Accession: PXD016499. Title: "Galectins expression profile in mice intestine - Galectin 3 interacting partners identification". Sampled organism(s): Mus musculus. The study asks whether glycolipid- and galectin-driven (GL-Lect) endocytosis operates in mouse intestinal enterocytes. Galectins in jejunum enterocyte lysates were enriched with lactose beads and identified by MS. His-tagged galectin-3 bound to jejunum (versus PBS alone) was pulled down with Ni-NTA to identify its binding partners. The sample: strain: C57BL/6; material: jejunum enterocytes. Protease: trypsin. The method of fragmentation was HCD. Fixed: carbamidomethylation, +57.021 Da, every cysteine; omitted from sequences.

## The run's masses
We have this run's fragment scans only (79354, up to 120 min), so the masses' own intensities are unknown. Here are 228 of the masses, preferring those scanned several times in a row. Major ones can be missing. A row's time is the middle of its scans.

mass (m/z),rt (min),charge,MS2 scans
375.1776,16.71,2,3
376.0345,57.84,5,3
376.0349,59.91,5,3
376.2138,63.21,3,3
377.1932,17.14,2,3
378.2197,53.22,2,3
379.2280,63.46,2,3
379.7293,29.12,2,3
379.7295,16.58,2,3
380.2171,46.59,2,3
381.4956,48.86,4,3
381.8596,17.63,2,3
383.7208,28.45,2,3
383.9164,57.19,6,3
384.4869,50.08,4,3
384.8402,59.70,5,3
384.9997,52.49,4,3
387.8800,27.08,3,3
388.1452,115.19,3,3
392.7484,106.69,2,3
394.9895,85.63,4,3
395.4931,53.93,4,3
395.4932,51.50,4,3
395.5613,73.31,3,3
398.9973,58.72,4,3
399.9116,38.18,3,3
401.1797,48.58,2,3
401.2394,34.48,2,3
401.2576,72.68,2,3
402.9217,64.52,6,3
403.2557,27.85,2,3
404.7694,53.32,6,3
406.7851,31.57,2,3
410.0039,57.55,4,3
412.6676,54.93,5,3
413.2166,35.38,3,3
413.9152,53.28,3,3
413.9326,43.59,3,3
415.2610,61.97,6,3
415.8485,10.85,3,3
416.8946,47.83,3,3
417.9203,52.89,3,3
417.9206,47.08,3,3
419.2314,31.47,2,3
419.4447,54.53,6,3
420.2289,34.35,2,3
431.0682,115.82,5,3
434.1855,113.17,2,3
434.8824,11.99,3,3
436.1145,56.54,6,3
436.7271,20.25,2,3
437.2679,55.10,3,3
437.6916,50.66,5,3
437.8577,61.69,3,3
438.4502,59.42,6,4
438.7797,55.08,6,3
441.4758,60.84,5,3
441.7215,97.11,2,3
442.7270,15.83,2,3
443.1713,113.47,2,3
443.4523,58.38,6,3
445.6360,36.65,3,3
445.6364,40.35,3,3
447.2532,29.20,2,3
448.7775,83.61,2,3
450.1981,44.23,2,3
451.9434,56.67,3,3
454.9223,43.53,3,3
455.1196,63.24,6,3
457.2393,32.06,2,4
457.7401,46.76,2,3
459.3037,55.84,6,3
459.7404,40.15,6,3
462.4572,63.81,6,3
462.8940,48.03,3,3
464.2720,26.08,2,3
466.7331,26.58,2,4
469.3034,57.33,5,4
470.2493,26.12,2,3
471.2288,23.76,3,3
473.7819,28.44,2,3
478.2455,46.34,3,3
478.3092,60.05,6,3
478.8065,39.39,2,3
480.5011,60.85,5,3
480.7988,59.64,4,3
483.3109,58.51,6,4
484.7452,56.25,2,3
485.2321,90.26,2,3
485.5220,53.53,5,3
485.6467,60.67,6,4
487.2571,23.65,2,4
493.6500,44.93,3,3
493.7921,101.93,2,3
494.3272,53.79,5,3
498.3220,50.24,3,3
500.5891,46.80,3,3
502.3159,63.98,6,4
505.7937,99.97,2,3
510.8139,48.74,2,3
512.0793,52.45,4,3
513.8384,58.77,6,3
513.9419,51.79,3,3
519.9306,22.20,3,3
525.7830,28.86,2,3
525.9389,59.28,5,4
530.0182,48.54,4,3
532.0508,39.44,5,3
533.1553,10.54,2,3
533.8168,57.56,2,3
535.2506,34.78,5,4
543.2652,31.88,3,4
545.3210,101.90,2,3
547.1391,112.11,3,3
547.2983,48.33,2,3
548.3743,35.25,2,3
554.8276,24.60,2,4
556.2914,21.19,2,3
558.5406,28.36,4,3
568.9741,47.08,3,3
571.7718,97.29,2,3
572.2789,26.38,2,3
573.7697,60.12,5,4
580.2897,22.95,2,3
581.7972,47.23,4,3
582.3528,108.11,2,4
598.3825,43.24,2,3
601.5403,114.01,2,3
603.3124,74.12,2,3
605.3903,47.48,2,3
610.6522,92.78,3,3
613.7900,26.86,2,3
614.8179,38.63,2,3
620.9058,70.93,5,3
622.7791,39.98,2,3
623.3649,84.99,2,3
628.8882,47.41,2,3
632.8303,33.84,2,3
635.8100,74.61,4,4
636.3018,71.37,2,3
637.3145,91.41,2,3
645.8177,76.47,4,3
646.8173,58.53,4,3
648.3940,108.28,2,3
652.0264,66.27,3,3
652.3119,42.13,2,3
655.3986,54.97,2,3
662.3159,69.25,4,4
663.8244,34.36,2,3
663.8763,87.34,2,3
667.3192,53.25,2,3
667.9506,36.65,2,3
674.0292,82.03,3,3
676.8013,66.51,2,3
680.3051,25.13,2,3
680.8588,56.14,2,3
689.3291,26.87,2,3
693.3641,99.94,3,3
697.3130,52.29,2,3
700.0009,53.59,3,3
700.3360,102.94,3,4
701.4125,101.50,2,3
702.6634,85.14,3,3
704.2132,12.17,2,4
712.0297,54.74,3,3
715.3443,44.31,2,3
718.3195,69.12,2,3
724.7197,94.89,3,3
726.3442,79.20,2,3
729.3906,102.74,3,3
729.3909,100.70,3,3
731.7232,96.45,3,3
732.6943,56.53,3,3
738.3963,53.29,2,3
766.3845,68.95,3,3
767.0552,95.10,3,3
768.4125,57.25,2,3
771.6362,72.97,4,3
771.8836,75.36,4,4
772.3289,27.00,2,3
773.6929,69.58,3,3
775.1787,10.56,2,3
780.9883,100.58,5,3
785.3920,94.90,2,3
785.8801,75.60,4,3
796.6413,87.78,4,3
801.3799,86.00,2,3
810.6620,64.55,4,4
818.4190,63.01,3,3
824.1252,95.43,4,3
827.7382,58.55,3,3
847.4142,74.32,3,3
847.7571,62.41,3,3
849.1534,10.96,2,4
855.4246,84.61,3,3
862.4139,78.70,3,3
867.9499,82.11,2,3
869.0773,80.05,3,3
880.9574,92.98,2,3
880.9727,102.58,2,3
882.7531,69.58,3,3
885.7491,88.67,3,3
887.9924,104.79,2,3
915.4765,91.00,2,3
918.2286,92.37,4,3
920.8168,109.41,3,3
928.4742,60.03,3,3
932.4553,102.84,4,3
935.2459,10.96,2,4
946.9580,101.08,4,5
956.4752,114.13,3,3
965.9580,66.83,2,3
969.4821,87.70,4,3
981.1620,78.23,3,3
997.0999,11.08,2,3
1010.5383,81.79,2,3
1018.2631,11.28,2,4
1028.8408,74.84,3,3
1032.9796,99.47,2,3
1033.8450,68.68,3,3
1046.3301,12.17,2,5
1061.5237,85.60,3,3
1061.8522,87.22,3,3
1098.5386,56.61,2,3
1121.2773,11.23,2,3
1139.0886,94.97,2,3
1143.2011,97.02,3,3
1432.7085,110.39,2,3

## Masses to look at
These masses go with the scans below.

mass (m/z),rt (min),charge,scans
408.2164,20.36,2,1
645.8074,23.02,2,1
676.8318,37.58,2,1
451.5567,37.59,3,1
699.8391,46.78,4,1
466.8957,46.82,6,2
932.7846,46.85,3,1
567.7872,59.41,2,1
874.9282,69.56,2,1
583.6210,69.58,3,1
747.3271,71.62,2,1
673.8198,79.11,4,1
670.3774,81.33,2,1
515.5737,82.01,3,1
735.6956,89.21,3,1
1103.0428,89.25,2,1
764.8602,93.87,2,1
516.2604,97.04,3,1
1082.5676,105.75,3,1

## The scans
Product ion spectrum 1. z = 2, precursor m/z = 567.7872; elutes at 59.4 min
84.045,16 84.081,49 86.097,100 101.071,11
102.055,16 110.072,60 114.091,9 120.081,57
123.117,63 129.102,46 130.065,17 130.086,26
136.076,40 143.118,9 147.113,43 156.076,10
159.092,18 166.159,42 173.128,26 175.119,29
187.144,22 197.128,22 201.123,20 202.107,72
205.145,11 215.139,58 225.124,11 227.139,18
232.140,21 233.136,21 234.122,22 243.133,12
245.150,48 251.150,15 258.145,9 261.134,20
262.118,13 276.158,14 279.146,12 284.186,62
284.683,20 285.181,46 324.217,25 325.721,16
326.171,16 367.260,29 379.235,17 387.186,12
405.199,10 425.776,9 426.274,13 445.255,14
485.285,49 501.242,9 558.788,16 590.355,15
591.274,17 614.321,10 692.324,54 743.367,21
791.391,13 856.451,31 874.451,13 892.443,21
Best match: ELTVTWEEK
Conf.: 0.99
Peak identities: 147.113 is y1; 276.158 is y2; 405.199 is y3; 591.274 is y4; 692.324 is y5; 791.391 is y6; 892.443 is y7; 243.133 is b2; 129.102 is y1-H2O; 130.086 is y1-NH3; 258.145 is y2-H2O; 387.186 is y3-H2O; 225.124 is b2-H2O; 326.171 is b3-H2O; 102.055 is a1; 215.139 is a2; 558.788 is precursor-H2O 2+; 84.045 is immonium E-H2O; 84.081 is immonium K-NH3; 86.097 is immonium L/I; 159.092 is immonium W

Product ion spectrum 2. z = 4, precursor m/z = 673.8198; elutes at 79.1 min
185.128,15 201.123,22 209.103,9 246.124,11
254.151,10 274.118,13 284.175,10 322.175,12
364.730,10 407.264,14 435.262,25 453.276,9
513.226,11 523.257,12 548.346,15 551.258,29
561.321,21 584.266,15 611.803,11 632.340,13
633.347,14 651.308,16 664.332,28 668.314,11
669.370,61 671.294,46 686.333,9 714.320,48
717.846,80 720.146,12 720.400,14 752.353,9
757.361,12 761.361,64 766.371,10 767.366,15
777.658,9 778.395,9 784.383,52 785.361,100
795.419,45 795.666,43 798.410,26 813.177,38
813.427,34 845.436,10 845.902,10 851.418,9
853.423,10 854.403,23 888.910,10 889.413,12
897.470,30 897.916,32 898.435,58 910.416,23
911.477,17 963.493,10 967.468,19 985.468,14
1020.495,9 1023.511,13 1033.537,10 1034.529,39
Best match: unidentified

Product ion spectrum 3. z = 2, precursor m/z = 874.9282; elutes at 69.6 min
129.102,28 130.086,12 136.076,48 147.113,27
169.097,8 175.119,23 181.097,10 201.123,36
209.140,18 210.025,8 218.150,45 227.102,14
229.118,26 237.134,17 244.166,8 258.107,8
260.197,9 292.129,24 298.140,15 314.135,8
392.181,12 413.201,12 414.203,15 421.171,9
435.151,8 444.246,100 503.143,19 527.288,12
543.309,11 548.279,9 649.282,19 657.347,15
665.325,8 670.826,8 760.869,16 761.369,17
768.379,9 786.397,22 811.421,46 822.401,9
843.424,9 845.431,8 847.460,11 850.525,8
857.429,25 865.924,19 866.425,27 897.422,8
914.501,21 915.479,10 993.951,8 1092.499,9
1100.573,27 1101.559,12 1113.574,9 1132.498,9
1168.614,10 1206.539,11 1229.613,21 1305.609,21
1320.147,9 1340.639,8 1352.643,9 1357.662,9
Best match: DLYQEWKENVPEAK
Conf.: 0.99
Peak identities: 147.113 is y1; 218.150 is y2; 444.246 is y4; 543.309 is y5; 786.397 is y7; 1100.573 is y9; 1229.613 is y10; 1357.662 is y11; 760.869 is y12 2+; 229.118 is b2; 392.181 is b3; 649.282 is b5; 1092.499 is b8; 1206.539 is b9; 1305.609 is b10; 129.102 is y1-H2O; 130.086 is y1-NH3; 1340.639 is y11-NH3; 670.826 is y11-NH3 2+; 201.123 is a2; 865.924 is precursor-H2O 2+; 227.102 is PE internal; 258.107 is QE internal; 292.129 is YQ internal; 298.140 is PEA internal; 421.171 is YQE internal; 136.076 is immonium Y; 761.369 is y12 2+ iso1; 866.425 is precursor-H2O 2+ iso1

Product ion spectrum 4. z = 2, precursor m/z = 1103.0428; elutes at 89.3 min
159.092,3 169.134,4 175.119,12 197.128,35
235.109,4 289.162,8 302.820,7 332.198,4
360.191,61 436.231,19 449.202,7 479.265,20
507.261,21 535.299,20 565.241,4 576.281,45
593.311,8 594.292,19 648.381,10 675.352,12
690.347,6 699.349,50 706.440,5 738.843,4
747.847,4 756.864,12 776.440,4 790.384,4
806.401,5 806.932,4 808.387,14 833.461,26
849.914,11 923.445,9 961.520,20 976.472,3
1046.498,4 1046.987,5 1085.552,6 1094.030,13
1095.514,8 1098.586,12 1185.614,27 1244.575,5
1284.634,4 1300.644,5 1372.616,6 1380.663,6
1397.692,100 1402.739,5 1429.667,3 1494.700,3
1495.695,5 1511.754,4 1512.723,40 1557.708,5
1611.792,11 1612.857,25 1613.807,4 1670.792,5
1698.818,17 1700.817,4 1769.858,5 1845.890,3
Best match: [+26.0157]-LGYFSVDPDSHQGQIVFNR
Conf.: 0.75
Peak identities: 175.119 is y1; 289.162 is y2; 436.231 is y3; 535.299 is y4; 648.381 is y5; 776.440 is y6; 833.461 is y7; 961.520 is y8; 1098.586 is y9; 1185.614 is y10; 593.311 is y10 2+; 1300.644 is y11; 1397.692 is y12; 699.349 is y12 2+; 1512.723 is y13; 756.864 is y13 2+; 1611.792 is y14; 806.401 is y14 2+; 1698.818 is y15; 849.914 is y15 2+; 1845.890 is y16; 923.445 is y16 2+; 197.128 is b2; 360.191 is b3; 507.261 is b4; 594.292 is b5; 808.387 is b7; 1372.616 is b12; 1557.708 is b14; 1670.792 is b15; 1769.858 is b16; 1380.663 is y12-NH3; 690.347 is y12-H2O 2+; 1494.700 is y13-H2O; 1495.695 is y13-NH3; 576.281 is b5-H2O; 675.352 is b6-H2O; 790.384 is b7-H2O; 169.134 is a2; 332.198 is a3; 479.265 is a4; 1094.030 is precursor-H2O 2+; 235.109 is FS internal; 449.202 is FSVD internal

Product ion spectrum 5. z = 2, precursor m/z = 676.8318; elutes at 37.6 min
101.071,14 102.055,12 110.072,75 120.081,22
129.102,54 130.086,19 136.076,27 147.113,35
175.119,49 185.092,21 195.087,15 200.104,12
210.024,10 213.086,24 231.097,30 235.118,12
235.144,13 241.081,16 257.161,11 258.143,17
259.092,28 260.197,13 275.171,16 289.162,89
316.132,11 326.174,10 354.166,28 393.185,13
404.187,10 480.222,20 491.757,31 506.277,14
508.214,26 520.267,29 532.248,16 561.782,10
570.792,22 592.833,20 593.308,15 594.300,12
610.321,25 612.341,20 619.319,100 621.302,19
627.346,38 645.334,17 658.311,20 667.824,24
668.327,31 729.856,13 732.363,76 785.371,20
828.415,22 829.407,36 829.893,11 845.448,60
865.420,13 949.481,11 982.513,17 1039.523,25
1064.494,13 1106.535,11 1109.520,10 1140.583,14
Best match: DPTGHLSLQDNR
Conf.: 0.99
Peak identities: 175.119 is y1; 289.162 is y2; 404.187 is y3; 532.248 is y4; 645.334 is y5; 732.363 is y6; 845.448 is y7; 982.513 is y8; 491.757 is y8 2+; 1039.523 is y9; 520.267 is y9 2+; 1140.583 is y10; 570.792 is y10 2+; 619.319 is y11 2+; 213.086 is b2; 508.214 is b5; 621.302 is b6; 949.481 is b9; 1064.494 is b10; 828.415 is y7-NH3; 561.782 is y10-H2O 2+; 185.092 is a2; 480.222 is a5; 593.308 is a6; 667.824 is precursor-H2O 2+; 195.087 is GH internal; 393.185 is PTGH internal; 101.071 is immonium Q; 110.072 is immonium H; 668.327 is precursor-H2O 2+ iso1

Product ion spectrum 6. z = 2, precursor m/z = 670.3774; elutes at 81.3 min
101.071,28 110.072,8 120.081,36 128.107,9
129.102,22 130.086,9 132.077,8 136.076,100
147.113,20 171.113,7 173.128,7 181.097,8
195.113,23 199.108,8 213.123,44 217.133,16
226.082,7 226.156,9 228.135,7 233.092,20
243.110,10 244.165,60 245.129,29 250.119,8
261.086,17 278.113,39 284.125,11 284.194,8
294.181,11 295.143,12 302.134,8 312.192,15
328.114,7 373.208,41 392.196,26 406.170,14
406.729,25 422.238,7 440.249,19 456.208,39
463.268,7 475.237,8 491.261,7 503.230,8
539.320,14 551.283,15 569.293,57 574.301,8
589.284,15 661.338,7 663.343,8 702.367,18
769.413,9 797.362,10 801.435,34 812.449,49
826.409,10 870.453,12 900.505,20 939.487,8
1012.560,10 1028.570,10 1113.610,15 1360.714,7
Best match: [+42.0106]-LGVQVVITDPEK
Conf.: 0.70
Peak identities: 147.113 is y1; 373.208 is y3; 589.284 is y5; 702.367 is y6; 801.435 is y7; 900.505 is y8; 1028.570 is y9; 213.123 is b2; 312.192 is b3; 440.249 is b4; 539.320 is b5; 129.102 is y1-H2O; 130.086 is y1-NH3; 195.113 is b2-H2O; 294.181 is b3-H2O; 422.238 is b4-H2O; 128.107 is a1; 284.194 is a3; 101.071 is immonium Q

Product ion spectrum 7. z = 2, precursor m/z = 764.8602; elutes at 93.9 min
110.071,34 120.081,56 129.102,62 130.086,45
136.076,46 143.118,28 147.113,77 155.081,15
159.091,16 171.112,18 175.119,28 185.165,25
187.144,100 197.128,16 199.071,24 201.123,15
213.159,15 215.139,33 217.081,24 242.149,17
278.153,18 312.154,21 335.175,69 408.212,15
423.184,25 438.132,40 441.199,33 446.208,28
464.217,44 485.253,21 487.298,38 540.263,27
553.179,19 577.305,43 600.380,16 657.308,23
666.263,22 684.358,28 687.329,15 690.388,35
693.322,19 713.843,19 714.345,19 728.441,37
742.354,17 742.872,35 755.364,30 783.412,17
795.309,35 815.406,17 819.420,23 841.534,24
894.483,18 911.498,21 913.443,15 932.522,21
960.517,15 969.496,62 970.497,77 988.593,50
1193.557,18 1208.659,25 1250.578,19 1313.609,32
Best match: TLNDELEIIEGMK + an aluminium ion in place of three protons (+23.958 Da) (site open)
Conf.: 0.90
Peak identities: 147.113 is y1; 278.153 is y2; 335.175 is y3; 464.217 is y4; 577.305 is y5; 690.388 is y6; 819.420 is y7; 932.522 is y8; 714.345 is y12 2+; 215.139 is b2; 129.102 is y1-H2O; 130.086 is y1-NH3; 446.208 is y4-H2O; 197.128 is b2-H2O; 312.154 is b3-NH3; 187.144 is a2

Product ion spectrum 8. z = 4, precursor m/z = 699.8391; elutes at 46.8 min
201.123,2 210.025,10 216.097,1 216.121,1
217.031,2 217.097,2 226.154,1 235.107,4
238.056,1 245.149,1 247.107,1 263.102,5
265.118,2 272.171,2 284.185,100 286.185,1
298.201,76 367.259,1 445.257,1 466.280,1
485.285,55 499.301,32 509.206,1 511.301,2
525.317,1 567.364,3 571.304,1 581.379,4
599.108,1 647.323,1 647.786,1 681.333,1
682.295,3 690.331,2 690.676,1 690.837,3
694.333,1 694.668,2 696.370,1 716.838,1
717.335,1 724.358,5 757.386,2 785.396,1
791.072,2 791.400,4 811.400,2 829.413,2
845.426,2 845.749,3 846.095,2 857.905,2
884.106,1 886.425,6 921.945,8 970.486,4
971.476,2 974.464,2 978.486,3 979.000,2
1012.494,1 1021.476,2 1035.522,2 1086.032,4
Best match: FDYTVTNLAGGPKPHSHYDTEYRK
Conf.: 0.99
Peak identities: 466.280 is y3; 696.370 is y5; 811.400 is y6; 974.464 is y7; 716.838 is y11 2+; 829.413 is y13 2+; 857.905 is y14 2+; 886.425 is y15 2+; 921.945 is y16 2+; 978.486 is y17 2+; 1035.522 is y18 2+; 690.676 is y18 3+; 1086.032 is y19 2+; 724.358 is y19 3+; 757.386 is y20 3+; 791.072 is y21 3+; 845.426 is y22 3+; 263.102 is b2; 286.185 is y2-NH3; 509.206 is b4-H2O; 791.400 is b15-NH3 2+; 235.107 is a2; 717.335 is y11 2+ iso1

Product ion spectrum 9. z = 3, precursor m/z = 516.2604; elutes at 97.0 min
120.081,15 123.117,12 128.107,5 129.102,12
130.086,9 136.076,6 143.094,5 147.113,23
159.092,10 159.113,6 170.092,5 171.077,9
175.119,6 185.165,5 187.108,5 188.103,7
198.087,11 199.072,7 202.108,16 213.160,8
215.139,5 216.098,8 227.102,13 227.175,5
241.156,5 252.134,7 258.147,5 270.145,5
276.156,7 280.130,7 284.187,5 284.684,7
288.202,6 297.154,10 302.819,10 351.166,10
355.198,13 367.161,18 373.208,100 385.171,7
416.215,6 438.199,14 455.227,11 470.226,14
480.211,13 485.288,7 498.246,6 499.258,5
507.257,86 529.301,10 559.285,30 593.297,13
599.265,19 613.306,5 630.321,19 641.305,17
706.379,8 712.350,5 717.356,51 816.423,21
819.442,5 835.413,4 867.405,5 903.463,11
Best match: [+26.0157]-TLNDELEIIEGM[+15.9949]K
Conf.: 0.85
Peak identities: 147.113 is y1; 351.166 is y3; 480.211 is y4; 593.297 is y5; 297.154 is y5 2+; 706.379 is y6; 835.413 is y7; 241.156 is b2; 355.198 is b3; 470.226 is b4; 599.265 is b5; 712.350 is b6; 129.102 is y1-H2O; 130.086 is y1-NH3; 416.215 is y4-CH4SO; 529.301 is y5-CH4SO; 213.160 is a2

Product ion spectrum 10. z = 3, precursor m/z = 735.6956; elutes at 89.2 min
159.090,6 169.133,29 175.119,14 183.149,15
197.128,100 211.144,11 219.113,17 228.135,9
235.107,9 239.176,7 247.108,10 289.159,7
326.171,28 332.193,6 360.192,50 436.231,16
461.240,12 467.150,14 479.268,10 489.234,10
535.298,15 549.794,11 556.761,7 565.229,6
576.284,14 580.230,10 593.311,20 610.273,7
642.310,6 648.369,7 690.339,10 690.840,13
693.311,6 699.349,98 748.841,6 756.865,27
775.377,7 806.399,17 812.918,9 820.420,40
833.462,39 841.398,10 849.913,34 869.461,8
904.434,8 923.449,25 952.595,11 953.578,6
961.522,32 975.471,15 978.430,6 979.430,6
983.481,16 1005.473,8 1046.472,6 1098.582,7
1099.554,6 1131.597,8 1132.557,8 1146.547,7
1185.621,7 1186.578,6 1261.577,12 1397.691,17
Best match: [+26.0157]-LGYFSVDPDSHQGQIVFNR
Conf.: 0.85
Peak identities: 175.119 is y1; 289.159 is y2; 436.231 is y3; 535.298 is y4; 833.462 is y7; 961.522 is y8; 1098.582 is y9; 549.794 is y9 2+; 1185.621 is y10; 593.311 is y10 2+; 1397.691 is y12; 699.349 is y12 2+; 756.865 is y13 2+; 806.399 is y14 2+; 849.913 is y15 2+; 923.449 is y16 2+; 197.128 is b2; 360.192 is b3; 642.310 is y11-NH3 2+; 690.339 is y12-H2O 2+; 690.840 is y12-NH3 2+; 841.398 is y15-NH3 2+; 576.284 is b5-H2O; 169.133 is a2; 332.193 is a3; 235.107 is FS internal

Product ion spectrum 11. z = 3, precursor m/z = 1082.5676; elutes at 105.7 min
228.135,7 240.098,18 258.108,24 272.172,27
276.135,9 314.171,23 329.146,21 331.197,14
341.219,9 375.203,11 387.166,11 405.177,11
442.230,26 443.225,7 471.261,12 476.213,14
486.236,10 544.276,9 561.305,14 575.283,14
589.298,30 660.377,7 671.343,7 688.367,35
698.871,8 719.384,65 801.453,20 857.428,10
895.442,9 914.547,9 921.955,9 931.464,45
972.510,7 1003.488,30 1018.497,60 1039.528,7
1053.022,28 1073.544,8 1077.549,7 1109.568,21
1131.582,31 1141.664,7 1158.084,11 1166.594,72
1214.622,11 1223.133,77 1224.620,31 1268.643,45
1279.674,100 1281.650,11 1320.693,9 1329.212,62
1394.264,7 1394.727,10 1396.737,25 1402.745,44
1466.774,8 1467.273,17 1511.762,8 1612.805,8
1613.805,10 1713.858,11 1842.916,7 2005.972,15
Best match: LAEQFVLLNLVYETTDKHLSPDGQYVPR
Conf.: 0.99
Peak identities: 272.172 is y2; 719.384 is y6; 931.464 is y8; 1018.497 is y9; 1131.582 is y10; 1268.643 is y11; 1396.737 is y12; 698.871 is y12 2+; 1511.762 is y13; 1612.805 is y14; 1713.858 is y15; 857.428 is y15 2+; 1842.916 is y16; 921.955 is y16 2+; 2005.972 is y17; 1003.488 is y17 2+; 1053.022 is y18 2+; 1109.568 is y19 2+; 1166.594 is y20 2+; 1223.133 is y21 2+; 1279.674 is y22 2+; 1329.212 is y23 2+; 1402.745 is y24 2+; 1466.774 is y25 2+; 314.171 is b3; 442.230 is b4; 589.298 is b5; 688.367 is b6; 801.453 is b7; 914.547 is b8; 1141.664 is b10; 1158.084 is y20-NH3 2+; 1214.622 is y21-NH3 2+; 1320.693 is y23-NH3 2+; 671.343 is b6-NH3; 561.305 is a5; 660.377 is a6; 228.135 is LN internal; 240.098 is EQ-H2O internal; 258.108 is EQ internal; 276.135 is QF internal; 329.146 is AEQ internal; 341.219 is LLN internal; 375.203 is QFV internal; 387.166 is EQF-H2O internal; 405.177 is EQF internal; 476.213 is AEQF internal; 1467.273 is y25 2+ iso1; 1613.805 is y14 iso1

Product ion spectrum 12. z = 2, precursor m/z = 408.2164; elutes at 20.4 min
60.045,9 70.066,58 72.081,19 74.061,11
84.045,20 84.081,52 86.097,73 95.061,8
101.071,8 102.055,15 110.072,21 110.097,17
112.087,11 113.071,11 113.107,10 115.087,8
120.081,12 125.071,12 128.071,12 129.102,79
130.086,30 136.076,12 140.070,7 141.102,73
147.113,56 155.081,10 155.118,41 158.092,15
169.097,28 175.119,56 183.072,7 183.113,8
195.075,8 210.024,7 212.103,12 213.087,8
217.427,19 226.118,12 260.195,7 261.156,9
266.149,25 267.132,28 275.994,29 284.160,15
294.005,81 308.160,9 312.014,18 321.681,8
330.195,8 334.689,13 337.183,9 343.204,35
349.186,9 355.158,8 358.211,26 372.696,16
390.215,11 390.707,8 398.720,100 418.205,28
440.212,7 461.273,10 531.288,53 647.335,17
Best match: [+26.0157]-AAGESNLK
Conf.: 0.55
Peak identities: 147.113 is y1; 260.195 is y2; 461.273 is y4; 647.335 is y6; 169.097 is b2; 226.118 is b3; 355.158 is b4; 129.102 is y1-H2O; 130.086 is y1-NH3; 70.066 is a1; 141.102 is a2; 60.045 is immonium S; 84.045 is immonium E-H2O; 84.081 is immonium K-NH3; 86.097 is immonium L/I; 102.055 is immonium E

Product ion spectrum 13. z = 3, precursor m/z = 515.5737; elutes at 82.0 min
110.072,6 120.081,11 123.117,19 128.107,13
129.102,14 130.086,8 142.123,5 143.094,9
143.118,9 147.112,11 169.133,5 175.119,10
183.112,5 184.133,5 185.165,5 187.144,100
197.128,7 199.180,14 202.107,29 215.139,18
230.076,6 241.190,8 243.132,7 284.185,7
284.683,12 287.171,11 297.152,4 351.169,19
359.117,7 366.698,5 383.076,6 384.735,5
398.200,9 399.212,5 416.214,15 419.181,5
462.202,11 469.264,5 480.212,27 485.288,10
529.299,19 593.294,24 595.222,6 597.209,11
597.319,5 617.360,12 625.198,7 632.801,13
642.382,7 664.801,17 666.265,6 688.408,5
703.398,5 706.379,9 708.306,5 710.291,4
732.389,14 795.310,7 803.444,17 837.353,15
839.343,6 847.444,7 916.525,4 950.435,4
Compared with scan 7, this peptide measures about 15.99 Da heavier. The peaks in common include that scan's b2 and y1. Moved by the same mass: that scan's y3 to 351.169, y4 to 480.212, y5 to 593.294, y6 to 706.379.
Best match: TLNDELEIIEGM[+15.9949]K + an aluminium ion in place of three protons (+23.958 Da) (site open)
Conf.: 0.90
Peak identities: 147.112 is y1; 351.169 is y3; 480.212 is y4; 593.294 is y5; 297.152 is y5 2+; 706.379 is y6; 215.139 is b2; 597.209 is b5; 710.291 is b6; 839.343 is b7; 129.102 is y1-H2O; 130.086 is y1-NH3; 287.171 is y3-CH4SO; 416.214 is y4-CH4SO; 462.202 is y4-H2O; 529.299 is y5-CH4SO; 642.382 is y6-CH4SO; 197.128 is b2-H2O; 187.144 is a2; 383.076 is ND[+23.9581]E internal

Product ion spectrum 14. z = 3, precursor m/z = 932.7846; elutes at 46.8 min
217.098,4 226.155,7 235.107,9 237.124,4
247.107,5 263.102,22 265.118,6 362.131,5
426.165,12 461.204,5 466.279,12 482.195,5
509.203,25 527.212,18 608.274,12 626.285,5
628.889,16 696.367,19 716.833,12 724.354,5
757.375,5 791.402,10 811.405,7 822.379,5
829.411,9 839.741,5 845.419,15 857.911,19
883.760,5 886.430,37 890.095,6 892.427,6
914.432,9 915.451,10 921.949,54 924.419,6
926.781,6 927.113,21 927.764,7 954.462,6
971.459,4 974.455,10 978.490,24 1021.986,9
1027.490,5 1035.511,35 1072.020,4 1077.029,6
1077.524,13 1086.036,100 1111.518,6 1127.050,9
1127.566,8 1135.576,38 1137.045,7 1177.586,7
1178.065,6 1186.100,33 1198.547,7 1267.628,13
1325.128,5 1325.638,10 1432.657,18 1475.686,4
Same neutral mass as scan 8, in a different charge state and at about the same time. Recurring here: scan 8's y13 2+, y14 2+, y15 2+, y16 2+, y17 2+, y18 2+, y19 2+ and y22 3+.
Best match: FDYTVTNLAGGPKPHSHYDTEYRK
Conf.: 0.99
Peak identities: 466.279 is y3; 696.367 is y5; 811.405 is y6; 974.455 is y7; 1111.518 is y8; 1198.547 is y9; 1432.657 is y11; 716.833 is y11 2+; 829.411 is y13 2+; 857.911 is y14 2+; 886.430 is y15 2+; 921.949 is y16 2+; 978.490 is y17 2+; 1035.511 is y18 2+; 1086.036 is y19 2+; 1135.576 is y20 2+; 1186.100 is y21 2+; 1267.628 is y22 2+; 845.419 is y22 3+; 1325.128 is y23 2+; 883.760 is y23 3+; 263.102 is b2; 426.165 is b3; 527.212 is b4; 626.285 is b5; 954.462 is b8; 1325.638 is b23 2+; 1077.029 is y19-H2O 2+; 1077.524 is y19-NH3 2+; 1127.050 is y20-NH3 2+; 1177.586 is y21-NH3 2+; 509.203 is b4-H2O; 608.274 is b5-H2O; 791.402 is b15-NH3 2+; 235.107 is a2; 926.781 is precursor-H2O 3+; 927.113 is precursor-NH3 3+; 226.155 is PK internal; 237.124 is YT-CO internal; 247.107 is YT-H2O internal; 265.118 is YT internal

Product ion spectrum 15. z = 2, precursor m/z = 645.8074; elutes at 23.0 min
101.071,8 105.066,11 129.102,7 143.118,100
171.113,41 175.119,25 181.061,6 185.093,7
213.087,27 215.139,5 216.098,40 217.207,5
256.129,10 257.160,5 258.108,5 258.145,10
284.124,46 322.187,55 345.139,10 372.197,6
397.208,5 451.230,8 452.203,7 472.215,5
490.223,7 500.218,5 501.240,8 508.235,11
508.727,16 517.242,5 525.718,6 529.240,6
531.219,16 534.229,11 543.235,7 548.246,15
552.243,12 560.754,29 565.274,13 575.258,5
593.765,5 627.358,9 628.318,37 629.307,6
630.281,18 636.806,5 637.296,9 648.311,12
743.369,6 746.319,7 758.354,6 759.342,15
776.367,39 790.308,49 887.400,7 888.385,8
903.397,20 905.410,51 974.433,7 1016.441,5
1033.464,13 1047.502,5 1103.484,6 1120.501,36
Best match: unassigned

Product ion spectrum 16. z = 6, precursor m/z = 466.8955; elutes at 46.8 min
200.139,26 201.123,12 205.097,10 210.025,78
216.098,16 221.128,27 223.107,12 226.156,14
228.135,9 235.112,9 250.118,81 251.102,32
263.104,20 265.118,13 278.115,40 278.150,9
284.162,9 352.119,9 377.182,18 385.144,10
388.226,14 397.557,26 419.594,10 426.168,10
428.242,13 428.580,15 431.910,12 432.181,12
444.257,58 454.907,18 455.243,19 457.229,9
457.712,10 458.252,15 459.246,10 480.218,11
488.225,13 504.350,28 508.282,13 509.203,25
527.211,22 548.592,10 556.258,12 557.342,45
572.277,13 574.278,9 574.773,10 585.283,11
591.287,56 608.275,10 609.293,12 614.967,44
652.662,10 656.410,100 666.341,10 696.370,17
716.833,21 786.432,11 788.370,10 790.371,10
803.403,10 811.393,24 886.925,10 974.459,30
The same neutral mass as scan 8, at another charge and at about the same time. Shared peaks include that scan's b2, y5, y6, y7 and y11 2+.
Best match: FDYTVTNLAGGPKPHSHYDTEYRK
Conf.: 0.99
Peak identities: 696.370 is y5; 811.393 is y6; 974.459 is y7; 556.258 is y8 2+; 716.833 is y11 2+; 572.277 is y14 3+; 591.287 is y15 3+; 614.967 is y16 3+; 652.662 is y17 3+; 263.104 is b2; 426.168 is b3; 527.211 is b4; 509.203 is b4-H2O; 608.275 is b5-H2O; 235.112 is a2

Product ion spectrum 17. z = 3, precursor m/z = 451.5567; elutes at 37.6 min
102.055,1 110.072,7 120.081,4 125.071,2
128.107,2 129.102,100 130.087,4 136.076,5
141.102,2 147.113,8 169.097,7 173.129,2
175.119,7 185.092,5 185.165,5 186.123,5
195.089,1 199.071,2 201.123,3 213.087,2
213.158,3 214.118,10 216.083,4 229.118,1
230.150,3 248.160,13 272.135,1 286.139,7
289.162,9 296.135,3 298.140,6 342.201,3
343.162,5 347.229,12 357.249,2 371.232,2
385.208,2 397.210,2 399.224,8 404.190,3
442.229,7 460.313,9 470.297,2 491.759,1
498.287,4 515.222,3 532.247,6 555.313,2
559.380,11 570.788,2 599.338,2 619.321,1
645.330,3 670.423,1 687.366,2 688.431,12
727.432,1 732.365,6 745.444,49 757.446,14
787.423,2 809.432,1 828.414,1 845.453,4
The same neutral mass as scan 5, at another charge and at about the same time. The peaks in common include scan 5's y3, y4, y5, y6, y7, y8 2+, y10 2+ and y11 2+.
Best match: DPTGHLSLQDNR
Conf.: 0.99
Peak identities: 175.119 is y1; 289.162 is y2; 404.190 is y3; 532.247 is y4; 645.330 is y5; 732.365 is y6; 845.453 is y7; 491.759 is y8 2+; 570.788 is y10 2+; 619.321 is y11 2+; 213.087 is b2; 272.135 is y2-NH3; 515.222 is y4-NH3; 828.414 is y7-NH3; 185.092 is a2; 286.139 is a3; 110.072 is immonium H

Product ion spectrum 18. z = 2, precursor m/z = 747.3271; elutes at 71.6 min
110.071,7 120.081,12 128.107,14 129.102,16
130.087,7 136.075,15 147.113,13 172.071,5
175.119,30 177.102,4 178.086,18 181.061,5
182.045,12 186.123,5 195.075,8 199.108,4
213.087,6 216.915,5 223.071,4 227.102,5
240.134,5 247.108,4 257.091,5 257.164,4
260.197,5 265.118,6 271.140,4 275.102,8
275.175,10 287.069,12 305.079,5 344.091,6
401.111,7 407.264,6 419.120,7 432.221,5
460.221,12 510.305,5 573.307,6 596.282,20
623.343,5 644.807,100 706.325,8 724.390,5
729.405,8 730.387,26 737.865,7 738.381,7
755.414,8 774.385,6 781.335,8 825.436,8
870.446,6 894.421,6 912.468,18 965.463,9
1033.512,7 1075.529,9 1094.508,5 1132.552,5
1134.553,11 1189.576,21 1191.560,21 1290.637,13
Best match: [+42.0106]-DM[+15.9949]GGYSTTTDFIK
Conf.: 0.75
Peak identities: 147.113 is y1; 260.197 is y2; 407.264 is y3; 623.343 is y5; 724.390 is y6; 825.436 is y7; 912.468 is y8; 1075.529 is y9; 1132.552 is y10; 1189.576 is y11; 305.079 is b2; 419.120 is b4; 129.102 is y1-H2O; 130.087 is y1-NH3; 287.069 is b2-H2O; 344.091 is b3-H2O; 401.111 is b4-H2O; 120.081 is immonium F; 136.075 is immonium Y

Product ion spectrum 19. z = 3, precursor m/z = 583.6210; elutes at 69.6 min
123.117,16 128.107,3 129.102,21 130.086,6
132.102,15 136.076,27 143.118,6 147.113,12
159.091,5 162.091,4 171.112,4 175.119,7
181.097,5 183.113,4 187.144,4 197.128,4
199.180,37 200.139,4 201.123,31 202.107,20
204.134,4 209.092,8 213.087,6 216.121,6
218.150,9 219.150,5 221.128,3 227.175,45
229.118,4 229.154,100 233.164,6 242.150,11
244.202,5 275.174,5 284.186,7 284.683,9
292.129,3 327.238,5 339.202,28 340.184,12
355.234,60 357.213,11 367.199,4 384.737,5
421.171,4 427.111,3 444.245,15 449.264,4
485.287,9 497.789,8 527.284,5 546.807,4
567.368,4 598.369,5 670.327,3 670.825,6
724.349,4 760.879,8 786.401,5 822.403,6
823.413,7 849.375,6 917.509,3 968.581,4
The same neutral mass as scan 3, at another charge and at about the same time. Shared peaks include scan 3's b2, y1, y2, y4, y7 and y12 2+.
Best match: DLYQEWKENVPEAK
Conf.: 0.90
Peak identities: 147.113 is y1; 218.150 is y2; 444.245 is y4; 786.401 is y7; 760.879 is y12 2+; 229.118 is b2; 129.102 is y1-H2O; 130.086 is y1-NH3; 200.139 is y2-H2O; 670.825 is y11-NH3 2+; 201.123 is a2; 136.076 is immonium Y; 159.091 is immonium W

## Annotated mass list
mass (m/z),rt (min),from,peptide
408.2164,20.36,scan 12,[+26.0157]-AAGESNLK (uncertain)
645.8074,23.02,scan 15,unassigned
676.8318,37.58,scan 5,DPTGHLSLQDNR
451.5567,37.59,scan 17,DPTGHLSLQDNR
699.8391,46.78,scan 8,FDYTVTNLAGGPKPHSHYDTEYRK
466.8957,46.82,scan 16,FDYTVTNLAGGPKPHSHYDTEYRK
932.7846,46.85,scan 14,FDYTVTNLAGGPKPHSHYDTEYRK
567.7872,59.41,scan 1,ELTVTWEEK
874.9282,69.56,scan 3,DLYQEWKENVPEAK
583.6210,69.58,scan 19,DLYQEWKENVPEAK
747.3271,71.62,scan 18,[+42.0106]-DM[+15.9949]GGYSTTTDFIK (uncertain)
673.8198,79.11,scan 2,unassigned
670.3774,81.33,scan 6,[+42.0106]-LGVQVVITDPEK (uncertain)
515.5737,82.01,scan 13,"TLNDELEIIEGM[+15.9949]K, carrying an aluminium ion in place of three protons (+23.958 Da) at an undetermined site"
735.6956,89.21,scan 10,[+26.0157]-LGYFSVDPDSHQGQIVFNR
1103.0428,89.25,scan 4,[+26.0157]-LGYFSVDPDSHQGQIVFNR (uncertain)
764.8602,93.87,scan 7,TLNDELEIIEGMK with an aluminium ion in place of three protons (+23.958 Da) (unlocalised)
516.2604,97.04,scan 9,[+26.0157]-TLNDELEIIEGM[+15.9949]K
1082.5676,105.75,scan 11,LAEQFVLLNLVYETTDKHLSPDGQYVPR